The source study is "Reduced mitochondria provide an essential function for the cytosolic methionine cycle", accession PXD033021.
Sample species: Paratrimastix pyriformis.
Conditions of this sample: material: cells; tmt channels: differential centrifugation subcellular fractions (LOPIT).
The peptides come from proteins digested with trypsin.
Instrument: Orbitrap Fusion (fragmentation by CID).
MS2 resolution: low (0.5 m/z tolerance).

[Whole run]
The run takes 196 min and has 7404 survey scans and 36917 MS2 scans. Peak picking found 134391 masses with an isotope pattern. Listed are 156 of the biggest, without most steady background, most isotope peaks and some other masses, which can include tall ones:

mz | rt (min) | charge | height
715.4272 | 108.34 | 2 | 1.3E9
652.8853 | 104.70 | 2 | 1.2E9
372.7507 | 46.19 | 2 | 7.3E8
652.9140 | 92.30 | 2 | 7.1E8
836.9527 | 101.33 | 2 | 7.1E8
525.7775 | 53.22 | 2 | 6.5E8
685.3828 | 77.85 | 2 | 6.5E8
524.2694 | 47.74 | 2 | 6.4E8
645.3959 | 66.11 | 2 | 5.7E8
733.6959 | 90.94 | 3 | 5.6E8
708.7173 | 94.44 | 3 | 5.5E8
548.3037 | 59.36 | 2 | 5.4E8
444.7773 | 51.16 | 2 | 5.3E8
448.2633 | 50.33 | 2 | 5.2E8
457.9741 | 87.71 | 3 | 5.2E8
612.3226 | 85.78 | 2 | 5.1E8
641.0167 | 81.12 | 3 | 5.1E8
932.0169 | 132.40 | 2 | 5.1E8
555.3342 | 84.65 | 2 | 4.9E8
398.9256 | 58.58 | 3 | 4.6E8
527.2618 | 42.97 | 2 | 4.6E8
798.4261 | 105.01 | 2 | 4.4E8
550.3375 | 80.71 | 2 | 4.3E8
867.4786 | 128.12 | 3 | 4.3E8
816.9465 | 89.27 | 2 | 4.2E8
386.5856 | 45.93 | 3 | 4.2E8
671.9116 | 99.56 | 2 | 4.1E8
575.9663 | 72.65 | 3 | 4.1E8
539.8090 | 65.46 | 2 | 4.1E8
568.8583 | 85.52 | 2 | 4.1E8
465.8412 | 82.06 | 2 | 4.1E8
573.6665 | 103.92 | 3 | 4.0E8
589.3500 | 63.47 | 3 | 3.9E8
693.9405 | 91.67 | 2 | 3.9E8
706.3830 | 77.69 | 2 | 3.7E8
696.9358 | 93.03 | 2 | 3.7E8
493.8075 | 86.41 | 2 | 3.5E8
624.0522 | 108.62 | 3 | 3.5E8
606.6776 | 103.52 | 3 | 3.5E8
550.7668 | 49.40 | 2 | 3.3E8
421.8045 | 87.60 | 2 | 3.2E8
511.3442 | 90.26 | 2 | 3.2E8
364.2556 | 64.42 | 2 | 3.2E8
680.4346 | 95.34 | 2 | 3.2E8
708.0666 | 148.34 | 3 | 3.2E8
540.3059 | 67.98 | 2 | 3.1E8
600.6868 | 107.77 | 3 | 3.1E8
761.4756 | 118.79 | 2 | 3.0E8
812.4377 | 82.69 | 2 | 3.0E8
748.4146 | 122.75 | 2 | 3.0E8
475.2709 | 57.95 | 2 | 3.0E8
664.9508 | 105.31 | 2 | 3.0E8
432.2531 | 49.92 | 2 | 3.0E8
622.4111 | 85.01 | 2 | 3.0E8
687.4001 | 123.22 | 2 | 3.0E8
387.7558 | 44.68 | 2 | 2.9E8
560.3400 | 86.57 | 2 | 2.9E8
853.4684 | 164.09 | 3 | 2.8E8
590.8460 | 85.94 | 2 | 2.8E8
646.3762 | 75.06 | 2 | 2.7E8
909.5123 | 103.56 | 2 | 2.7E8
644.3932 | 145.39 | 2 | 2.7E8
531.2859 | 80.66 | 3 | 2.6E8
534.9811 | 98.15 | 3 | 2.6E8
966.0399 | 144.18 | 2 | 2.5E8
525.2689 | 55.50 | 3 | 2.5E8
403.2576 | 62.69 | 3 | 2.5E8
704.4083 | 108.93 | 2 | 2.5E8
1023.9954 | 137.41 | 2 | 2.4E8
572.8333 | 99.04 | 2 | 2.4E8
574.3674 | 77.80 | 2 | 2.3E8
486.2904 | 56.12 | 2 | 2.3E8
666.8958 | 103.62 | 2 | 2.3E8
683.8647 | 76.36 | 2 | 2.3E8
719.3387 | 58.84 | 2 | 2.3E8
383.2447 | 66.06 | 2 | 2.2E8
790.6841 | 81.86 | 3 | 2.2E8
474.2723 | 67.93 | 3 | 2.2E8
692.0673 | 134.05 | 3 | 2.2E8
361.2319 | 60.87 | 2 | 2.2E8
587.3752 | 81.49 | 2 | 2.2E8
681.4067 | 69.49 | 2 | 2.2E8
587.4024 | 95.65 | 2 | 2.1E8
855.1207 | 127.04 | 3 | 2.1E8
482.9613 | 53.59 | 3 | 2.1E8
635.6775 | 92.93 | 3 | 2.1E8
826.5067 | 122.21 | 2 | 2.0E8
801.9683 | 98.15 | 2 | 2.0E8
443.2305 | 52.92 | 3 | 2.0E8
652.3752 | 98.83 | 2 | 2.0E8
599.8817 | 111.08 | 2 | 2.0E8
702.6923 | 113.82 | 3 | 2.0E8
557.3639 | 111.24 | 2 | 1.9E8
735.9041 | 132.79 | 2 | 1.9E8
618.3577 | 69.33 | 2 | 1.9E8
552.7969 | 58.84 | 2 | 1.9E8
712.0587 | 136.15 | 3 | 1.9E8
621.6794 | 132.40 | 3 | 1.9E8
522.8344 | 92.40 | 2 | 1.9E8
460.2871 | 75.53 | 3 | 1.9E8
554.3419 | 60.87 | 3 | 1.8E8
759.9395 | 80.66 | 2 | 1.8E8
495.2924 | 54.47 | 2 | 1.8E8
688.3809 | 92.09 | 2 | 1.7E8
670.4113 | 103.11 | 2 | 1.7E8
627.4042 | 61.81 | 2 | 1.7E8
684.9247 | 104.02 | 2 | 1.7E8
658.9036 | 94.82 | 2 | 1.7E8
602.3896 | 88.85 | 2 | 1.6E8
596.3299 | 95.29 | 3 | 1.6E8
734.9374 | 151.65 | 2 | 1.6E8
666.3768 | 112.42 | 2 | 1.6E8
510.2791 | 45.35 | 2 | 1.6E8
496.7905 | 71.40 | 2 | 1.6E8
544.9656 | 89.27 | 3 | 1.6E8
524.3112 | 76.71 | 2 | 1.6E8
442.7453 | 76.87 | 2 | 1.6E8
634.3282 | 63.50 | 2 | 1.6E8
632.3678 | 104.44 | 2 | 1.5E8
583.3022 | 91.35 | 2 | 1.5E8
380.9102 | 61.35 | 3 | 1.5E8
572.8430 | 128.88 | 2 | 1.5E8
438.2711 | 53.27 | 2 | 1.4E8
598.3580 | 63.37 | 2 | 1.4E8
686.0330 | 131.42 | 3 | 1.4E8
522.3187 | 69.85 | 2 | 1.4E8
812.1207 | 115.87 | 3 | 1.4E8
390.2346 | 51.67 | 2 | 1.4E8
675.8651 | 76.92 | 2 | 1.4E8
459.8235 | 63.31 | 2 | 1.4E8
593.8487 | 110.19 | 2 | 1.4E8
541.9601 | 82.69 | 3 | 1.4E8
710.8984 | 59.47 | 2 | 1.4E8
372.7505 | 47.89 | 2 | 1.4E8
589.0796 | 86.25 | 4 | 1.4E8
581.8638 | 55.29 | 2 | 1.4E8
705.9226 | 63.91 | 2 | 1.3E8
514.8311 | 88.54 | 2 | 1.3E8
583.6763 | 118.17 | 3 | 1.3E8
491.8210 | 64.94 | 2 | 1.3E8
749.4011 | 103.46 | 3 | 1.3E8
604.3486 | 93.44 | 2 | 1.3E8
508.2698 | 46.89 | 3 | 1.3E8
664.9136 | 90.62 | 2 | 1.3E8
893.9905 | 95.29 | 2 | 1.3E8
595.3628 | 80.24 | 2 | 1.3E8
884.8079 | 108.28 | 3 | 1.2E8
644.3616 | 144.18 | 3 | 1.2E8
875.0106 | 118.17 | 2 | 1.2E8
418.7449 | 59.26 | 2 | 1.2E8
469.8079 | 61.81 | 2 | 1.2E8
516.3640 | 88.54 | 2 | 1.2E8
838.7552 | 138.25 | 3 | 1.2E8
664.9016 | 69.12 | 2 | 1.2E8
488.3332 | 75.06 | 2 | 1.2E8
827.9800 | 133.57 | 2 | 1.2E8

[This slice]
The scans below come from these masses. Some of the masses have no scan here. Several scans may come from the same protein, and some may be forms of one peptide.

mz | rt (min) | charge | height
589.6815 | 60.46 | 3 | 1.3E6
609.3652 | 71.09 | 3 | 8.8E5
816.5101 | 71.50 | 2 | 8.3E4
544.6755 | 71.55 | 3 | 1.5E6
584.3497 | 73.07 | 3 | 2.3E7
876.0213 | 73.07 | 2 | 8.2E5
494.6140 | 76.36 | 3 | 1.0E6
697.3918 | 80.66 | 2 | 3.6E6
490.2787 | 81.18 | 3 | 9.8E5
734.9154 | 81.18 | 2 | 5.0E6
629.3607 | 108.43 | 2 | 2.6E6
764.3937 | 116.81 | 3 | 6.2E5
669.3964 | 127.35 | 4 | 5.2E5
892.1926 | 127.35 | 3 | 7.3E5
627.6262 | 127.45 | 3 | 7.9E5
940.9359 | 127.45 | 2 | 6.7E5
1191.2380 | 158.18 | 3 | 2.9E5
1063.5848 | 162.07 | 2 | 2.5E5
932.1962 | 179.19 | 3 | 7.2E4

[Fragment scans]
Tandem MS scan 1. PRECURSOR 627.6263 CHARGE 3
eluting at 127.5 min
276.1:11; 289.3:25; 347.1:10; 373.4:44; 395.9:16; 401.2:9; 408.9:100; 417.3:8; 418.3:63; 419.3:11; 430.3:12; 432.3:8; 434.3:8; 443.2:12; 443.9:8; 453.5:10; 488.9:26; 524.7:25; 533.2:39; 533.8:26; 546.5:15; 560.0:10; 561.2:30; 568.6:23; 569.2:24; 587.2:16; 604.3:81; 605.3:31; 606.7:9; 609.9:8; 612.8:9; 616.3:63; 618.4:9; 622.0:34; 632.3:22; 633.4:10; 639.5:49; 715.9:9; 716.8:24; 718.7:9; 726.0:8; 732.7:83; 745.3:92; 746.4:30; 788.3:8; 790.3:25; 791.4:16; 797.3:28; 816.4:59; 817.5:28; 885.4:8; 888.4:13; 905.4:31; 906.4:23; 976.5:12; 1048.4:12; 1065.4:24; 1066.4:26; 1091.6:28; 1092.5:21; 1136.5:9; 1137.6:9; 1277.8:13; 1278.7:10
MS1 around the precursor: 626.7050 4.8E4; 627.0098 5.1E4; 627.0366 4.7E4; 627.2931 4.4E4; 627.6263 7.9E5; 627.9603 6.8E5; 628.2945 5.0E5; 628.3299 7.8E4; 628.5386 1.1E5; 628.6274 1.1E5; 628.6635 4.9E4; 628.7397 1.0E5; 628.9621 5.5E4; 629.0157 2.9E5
Potential peptides:
1) [TMT6plex]-AEMALAC[Carbamidomethyl]DWWENR (very strong, 99%)
Source protein: Carboxylesterase family protein (PAPYR_9605, A0ABQ8U7Z7)
Identified fragments:
289.3,y(2)
373.4,b(5)(2+)
395.9,y(5)(2+)
401.2,y(3)-17
408.9,b(6)(2+)
418.3,y(3)
419.3,y(3) M+1
430.3,b(2)
453.5,y(6)(2+)
488.9,b(7)(2+)
533.2,y(7)(2+) or a(3)
546.5,b(8)(2+)
561.2,b(3)
568.6,y(8)(2+)
587.2,y(4)-17
604.3,y(4)
605.3,y(4) M+1
622.0,parent-18(3+)
632.3,b(4)
633.4,b(4) M+1
639.5,b(9)(2+)
726.0,y(11)(2+)
732.7,b(10)(2+)
745.3,b(5)
746.4,b(5) M+1
790.3,y(5)
791.4,y(5) M+1
797.3,b(11)(2+)
816.4,b(6)
817.5,b(6) M+1
905.4,y(6)
976.5,b(7)
1065.4,y(7)
1091.6,b(8)
1092.5,b(8) M+1
1136.5,y(8)
1277.8,b(9)
1278.7,b(9) M+1

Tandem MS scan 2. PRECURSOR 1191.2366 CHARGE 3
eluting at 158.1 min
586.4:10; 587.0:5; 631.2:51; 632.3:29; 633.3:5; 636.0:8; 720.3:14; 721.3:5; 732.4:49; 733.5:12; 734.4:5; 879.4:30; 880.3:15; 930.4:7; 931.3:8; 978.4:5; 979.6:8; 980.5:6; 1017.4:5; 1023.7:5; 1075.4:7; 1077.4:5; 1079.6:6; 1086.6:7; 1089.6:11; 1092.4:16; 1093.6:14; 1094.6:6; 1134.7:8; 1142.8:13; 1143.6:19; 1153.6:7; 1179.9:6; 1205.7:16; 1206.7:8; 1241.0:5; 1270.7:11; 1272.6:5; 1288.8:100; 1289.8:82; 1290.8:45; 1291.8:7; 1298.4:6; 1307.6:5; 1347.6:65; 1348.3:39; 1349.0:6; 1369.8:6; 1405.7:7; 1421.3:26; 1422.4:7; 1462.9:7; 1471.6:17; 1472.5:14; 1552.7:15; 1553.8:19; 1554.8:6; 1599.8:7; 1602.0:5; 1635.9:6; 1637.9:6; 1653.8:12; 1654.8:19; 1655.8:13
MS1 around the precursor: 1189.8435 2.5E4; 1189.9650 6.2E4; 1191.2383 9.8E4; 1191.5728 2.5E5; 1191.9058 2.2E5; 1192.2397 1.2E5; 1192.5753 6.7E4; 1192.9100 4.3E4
Potential peptides:
1) [TMT6plex]-AC[Carbamidomethyl]MQPLSATVPDVSEDC[Carbamidomethyl]LYLNVFTPTEER (strong, 90%)
Source protein: Carboxylesterase family protein (PAPYR_9605, A0ABQ8U7Z7)
Identified fragments:
631.2,y(5)
720.3,b(4)
721.3,b(4) M+1
732.4,y(6)
733.5,y(6) M+1
879.4,y(7)
880.3,y(7) M+1
930.4,b(6)
1017.4,b(7)
1092.4,y(9)
1093.6,y(9) M+1
1142.8,y(19)(2+)
1205.7,y(10)
1206.7,y(10) M+1
1270.7,b(10)-18
1288.8,b(10)
1289.8,b(10) M+1
1347.6,b(22)(2+)
1471.6,b(24)(2+)
1599.8,b(13)

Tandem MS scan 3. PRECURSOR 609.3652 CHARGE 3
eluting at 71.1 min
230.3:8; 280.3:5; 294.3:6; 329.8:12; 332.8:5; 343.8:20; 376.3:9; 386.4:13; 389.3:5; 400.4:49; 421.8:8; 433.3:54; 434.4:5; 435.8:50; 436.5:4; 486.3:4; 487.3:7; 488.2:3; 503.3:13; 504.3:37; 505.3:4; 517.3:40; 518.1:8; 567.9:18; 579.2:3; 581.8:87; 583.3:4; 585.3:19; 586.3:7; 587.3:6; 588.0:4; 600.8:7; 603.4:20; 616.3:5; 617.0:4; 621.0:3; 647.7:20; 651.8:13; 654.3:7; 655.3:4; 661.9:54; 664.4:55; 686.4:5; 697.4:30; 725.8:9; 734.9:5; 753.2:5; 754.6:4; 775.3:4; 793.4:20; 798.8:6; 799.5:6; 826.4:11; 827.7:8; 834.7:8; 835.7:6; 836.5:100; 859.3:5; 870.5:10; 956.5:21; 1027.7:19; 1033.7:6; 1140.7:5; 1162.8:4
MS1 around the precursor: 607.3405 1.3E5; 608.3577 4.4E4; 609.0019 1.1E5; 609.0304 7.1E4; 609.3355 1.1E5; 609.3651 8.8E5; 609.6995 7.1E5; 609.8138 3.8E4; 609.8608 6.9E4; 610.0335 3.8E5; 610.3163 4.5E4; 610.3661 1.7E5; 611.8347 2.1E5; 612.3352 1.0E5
Potential peptides:
1) [TMT6plex]-K[TMT6plex]VIAYEC[Carbamidomethyl]AGK[TMT6plex] (very strong, 99%)
Source protein: Ribosomal protein L28 (PAPYR_7201, A0ABQ8UG46)
Identified fragments:
294.3,b(1)(2+)
332.8,y(4)(2+)
343.8,b(2)(2+)
376.3,y(1)
400.4,b(3)(2+)
433.3,y(2)
434.4,y(2) M+1
435.8,b(4)(2+)
487.3,y(3)-17
488.2,y(3)-17 M+1
504.3,y(3)
517.3,b(5)(2+)
581.8,b(6)(2+)
603.4,parent-18(3+)
661.9,b(7)(2+)
664.4,y(4)
686.4,b(2)
697.4,b(8)(2+)
725.8,b(9)(2+)
793.4,y(5)
799.5,b(3)
870.5,b(4)
956.5,y(6)
1027.7,y(7)
1033.7,b(5)
1140.7,y(8)
1162.8,b(6)

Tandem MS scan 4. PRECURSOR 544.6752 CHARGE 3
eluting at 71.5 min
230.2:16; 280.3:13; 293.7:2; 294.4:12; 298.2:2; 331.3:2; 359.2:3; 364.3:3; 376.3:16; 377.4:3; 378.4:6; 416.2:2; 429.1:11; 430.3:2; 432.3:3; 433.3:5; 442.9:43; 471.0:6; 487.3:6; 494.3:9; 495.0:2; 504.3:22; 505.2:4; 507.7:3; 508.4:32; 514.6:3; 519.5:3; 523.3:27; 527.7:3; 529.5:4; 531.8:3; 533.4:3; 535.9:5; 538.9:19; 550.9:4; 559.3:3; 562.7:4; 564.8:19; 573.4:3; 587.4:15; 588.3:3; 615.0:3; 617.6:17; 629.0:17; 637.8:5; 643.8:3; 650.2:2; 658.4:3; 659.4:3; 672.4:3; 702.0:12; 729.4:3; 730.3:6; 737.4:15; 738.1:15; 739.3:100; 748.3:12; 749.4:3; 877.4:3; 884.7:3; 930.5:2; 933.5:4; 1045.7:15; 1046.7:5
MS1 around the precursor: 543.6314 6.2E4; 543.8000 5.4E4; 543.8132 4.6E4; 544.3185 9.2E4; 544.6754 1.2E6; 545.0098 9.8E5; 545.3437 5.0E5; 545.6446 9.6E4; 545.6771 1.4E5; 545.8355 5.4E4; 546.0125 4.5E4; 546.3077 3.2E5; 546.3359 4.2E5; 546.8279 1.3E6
Potential peptides:
1) [TMT6plex]-K[TMT6plex]PAQ[Deamidated]MLQK[TMT6plex] (very strong, 99%)
Source protein: Ribosomal protein L28 (PAPYR_7201, A0ABQ8UG46)
Identified fragments:
294.4,b(1)(2+)
359.2,y(1)-17
376.3,y(1)
377.4,y(1) M+1
442.9,b(4)(2+)
487.3,y(2)-17
504.3,y(2)
505.2,y(2) M+1
508.4,b(5)(2+)
523.3,y(7)(2+)
538.9,parent-18(3+)
559.3,a(1)
564.8,b(6)(2+)
587.4,b(1)
588.3,b(1) M+1
617.6,y(3)
629.0,b(7)(2+)
737.4,b(3)-18
748.3,y(4)
749.4,y(4) M+1
877.4,y(5)
884.7,b(4)
1045.7,y(7)
1046.7,y(7) M+1

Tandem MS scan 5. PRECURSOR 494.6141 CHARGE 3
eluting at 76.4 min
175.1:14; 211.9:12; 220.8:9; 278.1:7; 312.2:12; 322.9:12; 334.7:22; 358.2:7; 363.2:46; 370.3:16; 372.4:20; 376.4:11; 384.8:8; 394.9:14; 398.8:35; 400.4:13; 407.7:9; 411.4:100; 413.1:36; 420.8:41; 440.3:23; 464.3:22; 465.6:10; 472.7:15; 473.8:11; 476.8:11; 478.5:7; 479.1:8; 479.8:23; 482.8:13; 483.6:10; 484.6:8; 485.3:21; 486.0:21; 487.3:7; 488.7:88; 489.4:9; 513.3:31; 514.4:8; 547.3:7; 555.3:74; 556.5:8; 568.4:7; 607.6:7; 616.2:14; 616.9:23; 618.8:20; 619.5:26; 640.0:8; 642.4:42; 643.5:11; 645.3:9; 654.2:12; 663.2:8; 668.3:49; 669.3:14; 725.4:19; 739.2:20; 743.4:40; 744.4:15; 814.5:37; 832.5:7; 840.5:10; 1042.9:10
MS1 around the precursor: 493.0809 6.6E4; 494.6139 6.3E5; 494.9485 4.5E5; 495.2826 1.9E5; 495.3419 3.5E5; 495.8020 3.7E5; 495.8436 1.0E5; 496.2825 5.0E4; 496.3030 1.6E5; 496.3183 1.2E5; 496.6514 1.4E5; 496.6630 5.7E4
Potential peptides:
1) [TMT6plex]-VALETALDQHR (very strong, 99%)
Source protein: Uncharacterized protein (PAPYR_5674, A0ABQ8UP38)
Identified fragments:
175.1,y(1)
220.8,y(3)(2+)
278.1,y(4)(2+)
312.2,y(2)
334.7,y(5)(2+)
363.2,b(5)-18(2+)
370.3,y(6)(2+)
372.4,b(5)(2+)
398.8,b(6)-18(2+)
400.4,b(2)
407.7,b(6)(2+)
420.8,y(7)(2+)
440.3,y(3)
464.3,b(7)(2+)
485.3,y(8)(2+) or a(3)
488.7,parent-18(3+)
513.3,b(3)
514.4,b(3) M+1
555.3,y(4)
568.4,y(10)-18(2+)
642.4,b(4)
643.5,b(4) M+1
645.3,b(10)-18(2+)
654.2,b(10)(2+)
668.3,y(5)
669.3,y(5) M+1
725.4,b(5)-18
739.2,y(6)
743.4,b(5)
744.4,b(5) M+1
814.5,b(6)
840.5,y(7)

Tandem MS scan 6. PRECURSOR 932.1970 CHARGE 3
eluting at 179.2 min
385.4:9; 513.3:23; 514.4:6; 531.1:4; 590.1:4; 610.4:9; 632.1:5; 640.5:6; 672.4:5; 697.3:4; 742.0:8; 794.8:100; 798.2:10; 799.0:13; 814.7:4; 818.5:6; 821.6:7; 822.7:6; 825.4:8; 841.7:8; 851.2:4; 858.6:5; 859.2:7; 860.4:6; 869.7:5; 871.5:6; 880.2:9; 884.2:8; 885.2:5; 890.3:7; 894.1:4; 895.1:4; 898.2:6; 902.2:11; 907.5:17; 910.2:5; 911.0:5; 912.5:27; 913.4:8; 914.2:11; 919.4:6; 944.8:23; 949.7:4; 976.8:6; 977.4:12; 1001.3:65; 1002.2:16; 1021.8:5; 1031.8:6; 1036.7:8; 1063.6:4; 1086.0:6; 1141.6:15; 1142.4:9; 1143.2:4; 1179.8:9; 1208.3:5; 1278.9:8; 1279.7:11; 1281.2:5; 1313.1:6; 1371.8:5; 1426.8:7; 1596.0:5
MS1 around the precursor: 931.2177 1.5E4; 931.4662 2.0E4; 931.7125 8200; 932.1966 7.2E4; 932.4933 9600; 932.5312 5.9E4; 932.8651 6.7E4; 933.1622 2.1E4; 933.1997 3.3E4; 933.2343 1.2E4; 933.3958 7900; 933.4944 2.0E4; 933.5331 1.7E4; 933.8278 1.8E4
Potential peptides:
1) [TMT6plex]-LDAPAGSAPGLVFGLYELPALQPLR (very strong, 99%)
Source protein: Adenine DNA glycosylase (PAPYR_3075, A0ABQ8UTY0)
Identified fragments:
385.4,y(3)
513.3,y(4)
514.4,y(4) M+1
742.0,b(14)(2+)
794.8,y(7)
841.7,b(7)
880.2,b(16)(2+)
907.5,y(8)
912.5,b(8)
913.4,b(8) M+1
944.8,b(17)(2+)
977.4,y(18)(2+)
1001.3,b(18)(2+)
1036.7,y(9)
1141.6,b(21)(2+)
1179.8,b(11)
1278.9,b(12)
1596.0,b(15)

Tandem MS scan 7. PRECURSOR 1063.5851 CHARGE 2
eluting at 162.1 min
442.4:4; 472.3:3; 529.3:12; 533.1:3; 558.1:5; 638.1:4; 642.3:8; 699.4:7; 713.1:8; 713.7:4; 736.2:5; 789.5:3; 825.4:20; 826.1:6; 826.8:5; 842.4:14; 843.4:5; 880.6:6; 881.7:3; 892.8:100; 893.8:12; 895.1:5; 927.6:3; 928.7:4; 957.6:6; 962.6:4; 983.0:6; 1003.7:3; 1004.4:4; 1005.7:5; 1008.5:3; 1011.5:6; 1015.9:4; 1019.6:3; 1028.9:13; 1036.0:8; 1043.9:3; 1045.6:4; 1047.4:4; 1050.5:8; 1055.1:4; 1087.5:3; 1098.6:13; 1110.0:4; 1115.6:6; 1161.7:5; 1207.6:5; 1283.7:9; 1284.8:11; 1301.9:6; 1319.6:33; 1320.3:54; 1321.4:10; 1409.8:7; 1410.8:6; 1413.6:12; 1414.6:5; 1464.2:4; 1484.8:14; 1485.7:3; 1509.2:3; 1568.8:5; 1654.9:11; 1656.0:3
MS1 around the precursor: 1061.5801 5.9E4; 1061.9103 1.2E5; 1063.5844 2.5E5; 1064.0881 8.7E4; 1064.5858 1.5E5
Potential peptides:
1) [TMT6plex]-LEGIAEWSWPAVLQAAR (very strong, 99%)
Source protein: Uncharacterized protein (PAPYR_5674, A0ABQ8UP38)
Identified fragments:
472.3,b(2)
529.3,b(3)
558.1,y(5)
642.3,b(4)
825.4,y(8)
842.4,b(6)
843.4,b(6) M+1
892.8,y(16)(2+)
1011.5,y(9)
1087.5,a(8)
1098.6,y(10)
1115.6,b(8)
1283.7,b(9)-18
1284.8,y(11)
1413.6,y(12)
1414.6,y(12) M+1
1484.8,y(13)
1485.7,y(13) M+1
1568.8,b(12)
1654.9,y(15)
1656.0,y(15) M+1

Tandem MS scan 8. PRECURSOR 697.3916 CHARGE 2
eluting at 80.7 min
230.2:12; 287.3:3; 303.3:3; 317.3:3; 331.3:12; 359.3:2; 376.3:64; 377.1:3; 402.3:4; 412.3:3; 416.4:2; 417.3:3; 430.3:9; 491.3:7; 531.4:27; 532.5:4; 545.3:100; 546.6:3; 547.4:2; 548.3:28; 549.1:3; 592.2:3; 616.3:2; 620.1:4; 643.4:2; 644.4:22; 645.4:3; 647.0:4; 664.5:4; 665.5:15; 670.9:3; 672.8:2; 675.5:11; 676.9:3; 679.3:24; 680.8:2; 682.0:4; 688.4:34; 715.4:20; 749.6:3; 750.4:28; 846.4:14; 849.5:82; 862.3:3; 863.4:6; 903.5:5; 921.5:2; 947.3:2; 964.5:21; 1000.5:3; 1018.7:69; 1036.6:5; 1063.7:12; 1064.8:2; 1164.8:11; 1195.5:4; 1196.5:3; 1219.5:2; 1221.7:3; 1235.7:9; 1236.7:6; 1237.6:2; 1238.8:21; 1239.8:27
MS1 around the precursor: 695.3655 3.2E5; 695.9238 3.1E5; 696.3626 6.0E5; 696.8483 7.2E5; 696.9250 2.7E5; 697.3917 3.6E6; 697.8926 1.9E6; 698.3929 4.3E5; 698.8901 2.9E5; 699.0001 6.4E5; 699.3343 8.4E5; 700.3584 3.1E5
Potential peptides:
1) [TMT6plex]-TVDVAMGDK[TMT6plex] (very strong, 99%)
Source protein: Ribosomal protein L28 (PAPYR_7201, A0ABQ8UG46)
Identified fragments:
303.3,a(1)
331.3,b(1)
359.3,y(1)-17
376.3,y(1)
377.1,y(1) M+1
402.3,a(2)
412.3,b(2)-18
430.3,b(2)
491.3,y(2)
545.3,b(3)
548.3,y(3)
549.1,y(3) M+1
644.4,b(4)
645.4,b(4) M+1
679.3,y(4)
688.4,parent-18(2+)
715.4,b(5)
750.4,y(5)
846.4,b(6)
849.5,y(6)
903.5,b(7)
964.5,y(7)
1000.5,b(8)-18
1018.7,b(8)
1063.7,y(8)
1064.8,y(8) M+1

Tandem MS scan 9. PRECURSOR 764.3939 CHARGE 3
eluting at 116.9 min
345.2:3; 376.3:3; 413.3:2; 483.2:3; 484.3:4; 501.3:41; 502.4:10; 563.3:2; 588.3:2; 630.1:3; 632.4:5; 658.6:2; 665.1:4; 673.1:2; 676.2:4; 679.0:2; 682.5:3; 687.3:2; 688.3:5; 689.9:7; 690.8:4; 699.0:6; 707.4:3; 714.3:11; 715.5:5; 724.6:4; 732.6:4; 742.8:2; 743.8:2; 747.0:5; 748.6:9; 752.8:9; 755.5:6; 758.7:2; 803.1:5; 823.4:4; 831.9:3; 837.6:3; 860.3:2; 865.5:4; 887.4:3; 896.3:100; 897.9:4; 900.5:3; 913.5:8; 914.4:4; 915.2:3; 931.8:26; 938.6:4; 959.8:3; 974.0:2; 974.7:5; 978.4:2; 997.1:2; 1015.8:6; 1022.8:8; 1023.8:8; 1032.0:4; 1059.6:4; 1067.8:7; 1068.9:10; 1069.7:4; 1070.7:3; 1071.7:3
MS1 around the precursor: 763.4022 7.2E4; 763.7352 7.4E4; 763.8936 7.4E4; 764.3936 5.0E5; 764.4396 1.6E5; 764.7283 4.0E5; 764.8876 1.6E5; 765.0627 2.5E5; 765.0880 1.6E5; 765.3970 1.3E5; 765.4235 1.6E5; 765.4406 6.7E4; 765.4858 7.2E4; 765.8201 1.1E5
Potential peptides:
1) [TMT6plex]-DAFGSMASLLRPEADAPASR (strong, 95%)
Source protein: Uncharacterized protein (PAPYR_5674, A0ABQ8UP38)
Identified fragments:
345.2,b(1)
501.3,y(5)
502.4,y(5) M+1
563.3,b(3)
687.3,y(7)
707.4,b(5)
896.3,b(15)(2+)
913.5,y(9)
914.4,y(9) M+1
931.8,b(16)(2+)

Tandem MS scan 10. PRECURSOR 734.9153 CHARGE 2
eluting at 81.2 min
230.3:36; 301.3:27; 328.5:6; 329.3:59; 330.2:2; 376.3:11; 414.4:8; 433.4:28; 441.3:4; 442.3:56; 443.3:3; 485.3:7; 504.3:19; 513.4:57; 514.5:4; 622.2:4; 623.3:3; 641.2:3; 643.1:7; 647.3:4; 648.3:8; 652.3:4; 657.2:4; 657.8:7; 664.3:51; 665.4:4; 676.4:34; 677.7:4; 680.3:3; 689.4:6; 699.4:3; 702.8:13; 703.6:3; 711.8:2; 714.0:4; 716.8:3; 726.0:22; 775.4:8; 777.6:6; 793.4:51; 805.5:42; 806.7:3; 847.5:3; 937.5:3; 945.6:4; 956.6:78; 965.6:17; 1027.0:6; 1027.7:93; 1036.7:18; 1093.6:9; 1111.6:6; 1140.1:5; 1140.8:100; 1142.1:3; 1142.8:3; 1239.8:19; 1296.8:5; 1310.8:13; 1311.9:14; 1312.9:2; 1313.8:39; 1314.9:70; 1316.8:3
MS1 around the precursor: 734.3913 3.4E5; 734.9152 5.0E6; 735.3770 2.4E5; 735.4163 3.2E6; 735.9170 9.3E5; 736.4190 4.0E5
Against scan 3, this peptide measures about 357.26 Da lighter. Recurring here: that scan's y(1), y(2), y(3), y(4), y(5), y(6), y(7) and y(8). Shifted by that mass: that scan's b(2) to 329.3 (b(1) here), b(3) to 442.3 (b(2) here), b(4) to 513.4 (b(3) here), b(5) to 676.4 (b(4) here), b(6) to 805.5 (b(5) here).
Potential peptides:
1) [TMT6plex]-VIAYEC[Carbamidomethyl]AGK[TMT6plex] (very strong, 99%)
Source protein: Ribosomal protein L28 (PAPYR_7201, A0ABQ8UG46)
Identified fragments:
301.3,a(1)
329.3,b(1)
376.3,y(1)
414.4,a(2)
433.4,y(2)
442.3,b(2)
443.3,b(2) M+1
485.3,a(3)
504.3,y(3)
513.4,b(3)
514.5,b(3) M+1
647.3,y(4)-17
664.3,y(4)
665.4,y(4) M+1
676.4,b(4)
726.0,parent-18(2+)
775.4,y(5)-18
777.6,a(5)
793.4,y(5)
805.5,b(5)
937.5,a(6)
956.6,y(6)
965.6,b(6)
1027.7,y(7)
1036.7,b(7)
1093.6,b(8)
1140.8,y(8)

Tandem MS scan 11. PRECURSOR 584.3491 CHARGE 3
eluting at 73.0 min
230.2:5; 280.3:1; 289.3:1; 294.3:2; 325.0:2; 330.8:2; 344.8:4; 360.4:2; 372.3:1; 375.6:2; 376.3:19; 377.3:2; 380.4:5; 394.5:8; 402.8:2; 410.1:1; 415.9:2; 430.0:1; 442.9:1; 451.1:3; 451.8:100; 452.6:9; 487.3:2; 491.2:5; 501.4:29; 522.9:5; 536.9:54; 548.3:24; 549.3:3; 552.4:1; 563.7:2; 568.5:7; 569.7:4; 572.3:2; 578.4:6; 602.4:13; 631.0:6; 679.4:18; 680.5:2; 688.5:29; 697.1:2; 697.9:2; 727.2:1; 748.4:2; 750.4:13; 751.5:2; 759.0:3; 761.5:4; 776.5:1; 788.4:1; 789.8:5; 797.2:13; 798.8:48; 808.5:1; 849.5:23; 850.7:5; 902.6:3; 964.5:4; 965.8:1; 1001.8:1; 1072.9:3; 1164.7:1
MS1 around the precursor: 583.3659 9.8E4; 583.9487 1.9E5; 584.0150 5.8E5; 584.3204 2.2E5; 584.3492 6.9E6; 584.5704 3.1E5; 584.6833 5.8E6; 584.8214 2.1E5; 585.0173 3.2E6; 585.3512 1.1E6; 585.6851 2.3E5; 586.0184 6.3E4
Compared with scan 8, the neutral mass is about 357.26 Da heavier. The peaks in common include that scan's y(1), y(2), y(3), y(4), y(5), y(6) and y(7). Shifted by that mass: scan 8's b(1) to 688.5 (b(2) here), b(3) to 902.6 (b(4) here).
Potential peptides:
1) [TMT6plex]-K[TMT6plex]TVDVAMGDK[TMT6plex] (very strong, 99%)
Source protein: Ribosomal protein L28 (PAPYR_7201, A0ABQ8UG46)
Identified fragments:
344.8,b(2)(2+)
376.3,y(1)
377.3,y(1) M+1
394.5,b(3)(2+)
451.8,b(4)(2+)
491.2,y(2)
501.4,b(5)(2+)
536.9,b(6)(2+)
548.3,y(3)
549.3,y(3) M+1
602.4,b(7)(2+)
631.0,b(8)(2+)
679.4,y(4)
680.5,y(4) M+1
688.5,b(2)
750.4,y(5)
751.5,y(5) M+1
849.5,y(6)
850.7,y(6) M+1
902.6,b(4)
964.5,y(7)

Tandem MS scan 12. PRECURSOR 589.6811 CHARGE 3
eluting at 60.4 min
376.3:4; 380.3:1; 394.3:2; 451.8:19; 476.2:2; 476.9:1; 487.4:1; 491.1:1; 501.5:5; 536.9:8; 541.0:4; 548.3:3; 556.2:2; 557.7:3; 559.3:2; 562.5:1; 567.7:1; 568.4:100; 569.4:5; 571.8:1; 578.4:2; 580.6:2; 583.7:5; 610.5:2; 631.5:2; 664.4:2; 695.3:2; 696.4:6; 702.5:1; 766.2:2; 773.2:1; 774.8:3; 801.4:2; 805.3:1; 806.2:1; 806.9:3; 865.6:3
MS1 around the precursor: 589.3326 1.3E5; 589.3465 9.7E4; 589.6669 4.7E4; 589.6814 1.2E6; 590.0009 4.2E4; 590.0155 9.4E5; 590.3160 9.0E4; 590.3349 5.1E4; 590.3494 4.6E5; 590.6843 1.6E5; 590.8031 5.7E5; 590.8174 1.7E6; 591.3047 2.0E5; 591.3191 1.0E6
Against scan 11, this peptide measures about 16.00 Da heavier. Recurring here: that scan's b(4)(2+), b(5)(2+), b(6)(2+), y(1) and y(3). Shifted by that mass, divided by the ion's charge: scan 11's b(7)(2+) to 610.5, y(5) to 766.2, y(6) to 865.6.
Potential peptides:
1) [TMT6plex]-K[TMT6plex]TVDVAM[Oxidation]GDK[TMT6plex] (very strong, 99%)
Source protein: Ribosomal protein L28 (PAPYR_7201, A0ABQ8UG46)
Identified fragments:
376.3,y(1)
451.8,b(4)(2+)
501.5,b(5)(2+)
536.9,b(6)(2+)
548.3,y(3)
583.7,parent-18(3+)
610.5,b(7)(2+)
696.4,b(9)(2+)
766.2,y(5)
865.6,y(6)

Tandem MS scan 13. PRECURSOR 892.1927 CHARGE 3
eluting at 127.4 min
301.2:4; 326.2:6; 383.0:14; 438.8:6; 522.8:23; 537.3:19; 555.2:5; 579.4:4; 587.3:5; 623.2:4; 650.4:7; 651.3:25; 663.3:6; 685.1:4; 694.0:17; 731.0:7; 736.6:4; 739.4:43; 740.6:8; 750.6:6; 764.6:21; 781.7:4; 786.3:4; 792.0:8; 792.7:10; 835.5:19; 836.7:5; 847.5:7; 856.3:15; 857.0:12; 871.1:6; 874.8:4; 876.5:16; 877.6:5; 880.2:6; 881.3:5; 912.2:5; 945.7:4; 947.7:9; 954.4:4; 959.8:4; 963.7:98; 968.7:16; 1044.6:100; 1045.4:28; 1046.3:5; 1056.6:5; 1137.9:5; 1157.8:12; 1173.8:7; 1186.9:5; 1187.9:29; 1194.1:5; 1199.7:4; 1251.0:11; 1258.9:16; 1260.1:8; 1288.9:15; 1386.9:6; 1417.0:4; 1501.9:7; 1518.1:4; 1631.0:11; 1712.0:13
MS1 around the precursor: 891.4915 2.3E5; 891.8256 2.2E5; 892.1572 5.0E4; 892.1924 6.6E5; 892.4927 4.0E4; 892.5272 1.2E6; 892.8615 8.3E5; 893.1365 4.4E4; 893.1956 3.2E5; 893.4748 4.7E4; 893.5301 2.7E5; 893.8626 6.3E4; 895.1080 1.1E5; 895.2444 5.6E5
Potential peptides:
1) [TMT6plex]-APPGVIAQPIDGATLPAHPLQLIR (very strong, 99%)
Source protein: Carboxylesterase family protein (PAPYR_9605, A0ABQ8U7Z7)
Identified fragments:
301.2,b(1)
383.0,b(6)(2+)
438.8,y(7)(2+)
522.8,y(9)(2+)
579.4,y(10)(2+)
651.3,b(5)
685.1,y(13)-18(2+)
694.0,y(13)(2+)
736.6,a(6)
739.4,y(6)
740.6,y(6) M+1
750.6,b(14)-18(2+)
764.6,b(6)
835.5,b(7)
857.0,y(16)(2+)
876.5,y(7)
877.6,y(7) M+1
945.7,b(8)-18
947.7,y(8)
963.7,b(8)
968.7,b(18)(2+)
1044.6,y(9)
1045.4,y(9) M+1
1137.9,b(21)(2+)
1157.8,y(10)
1173.8,b(10)
1187.9,y(23)(2+)
1251.0,b(23)(2+)
1258.9,y(11)
1260.1,y(11) M+1
1288.9,b(11)
1386.9,y(13)
1417.0,b(13)
1501.9,y(14)
1518.1,b(14)
1631.0,b(15)
1712.0,y(16)

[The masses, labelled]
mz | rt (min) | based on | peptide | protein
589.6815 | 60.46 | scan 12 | [TMT6plex]-K[TMT6plex]TVDVAM[Oxidation]GDK[TMT6plex] | Ribosomal protein L28 (A0ABQ8UG46)
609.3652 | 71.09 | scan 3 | [TMT6plex]-K[TMT6plex]VIAYEC[Carbamidomethyl]AGK[TMT6plex] | Ribosomal protein L28 (A0ABQ8UG46)
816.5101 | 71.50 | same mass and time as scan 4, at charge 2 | [TMT6plex]-K[TMT6plex]PAQ[Deamidated]MLQK[TMT6plex] | Ribosomal protein L28 (A0ABQ8UG46)
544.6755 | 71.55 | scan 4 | [TMT6plex]-K[TMT6plex]PAQ[Deamidated]MLQK[TMT6plex] | Ribosomal protein L28 (A0ABQ8UG46)
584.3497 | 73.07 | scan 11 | [TMT6plex]-K[TMT6plex]TVDVAMGDK[TMT6plex] | Ribosomal protein L28 (A0ABQ8UG46)
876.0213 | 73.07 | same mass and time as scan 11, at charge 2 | [TMT6plex]-K[TMT6plex]TVDVAMGDK[TMT6plex] | Ribosomal protein L28 (A0ABQ8UG46)
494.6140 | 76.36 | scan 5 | [TMT6plex]-VALETALDQHR | Uncharacterized protein (A0ABQ8UP38)
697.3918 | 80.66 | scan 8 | [TMT6plex]-TVDVAMGDK[TMT6plex] | Ribosomal protein L28 (A0ABQ8UG46)
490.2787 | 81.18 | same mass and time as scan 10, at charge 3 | [TMT6plex]-VIAYEC[Carbamidomethyl]AGK[TMT6plex] | Ribosomal protein L28 (A0ABQ8UG46)
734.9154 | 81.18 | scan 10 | [TMT6plex]-VIAYEC[Carbamidomethyl]AGK[TMT6plex] | Ribosomal protein L28 (A0ABQ8UG46)
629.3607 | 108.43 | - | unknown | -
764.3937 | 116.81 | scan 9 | [TMT6plex]-DAFGSMASLLRPEADAPASR | Uncharacterized protein (A0ABQ8UP38)
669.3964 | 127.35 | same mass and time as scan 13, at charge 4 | [TMT6plex]-APPGVIAQPIDGATLPAHPLQLIR | Carboxylesterase family protein (A0ABQ8U7Z7)
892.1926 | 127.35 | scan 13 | [TMT6plex]-APPGVIAQPIDGATLPAHPLQLIR | Carboxylesterase family protein (A0ABQ8U7Z7)
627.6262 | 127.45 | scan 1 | [TMT6plex]-AEMALAC[Carbamidomethyl]DWWENR | Carboxylesterase family protein (A0ABQ8U7Z7)
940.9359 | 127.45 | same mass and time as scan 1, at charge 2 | [TMT6plex]-AEMALAC[Carbamidomethyl]DWWENR | Carboxylesterase family protein (A0ABQ8U7Z7)
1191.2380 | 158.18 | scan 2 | [TMT6plex]-AC[Carbamidomethyl]MQPLSATVPDVSEDC[Carbamidomethyl]LYLNVFTPTEER | Carboxylesterase family protein (A0ABQ8U7Z7)
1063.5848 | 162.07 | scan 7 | [TMT6plex]-LEGIAEWSWPAVLQAAR | Uncharacterized protein (A0ABQ8UP38)
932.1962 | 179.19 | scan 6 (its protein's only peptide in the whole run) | [TMT6plex]-LDAPAGSAPGLVFGLYELPALQPLR | Adenine DNA glycosylase (A0ABQ8UTY0) (rests on one peptide)

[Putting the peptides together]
- Scans 1, 2 and 13: 3 peptides of Carboxylesterase family protein (PAPYR_9605, A0ABQ8U7Z7). These scans cover residues 124-152, 350-373 and 693-705 of its 709 residues.
- Scans 3, 4, 8, 10, 11 and 12: 5 peptides of Ribosomal protein L28 (PAPYR_7201, A0ABQ8UG46). These scans cover residues 47-56, 74-81 and 92-101 of its 130 residues.
- Scans 5, 7 and 9: 3 peptides of Uncharacterized protein (PAPYR_5674, A0ABQ8UP38). These scans cover residues 367-383, 536-555 and 667-677 of its 1102 residues.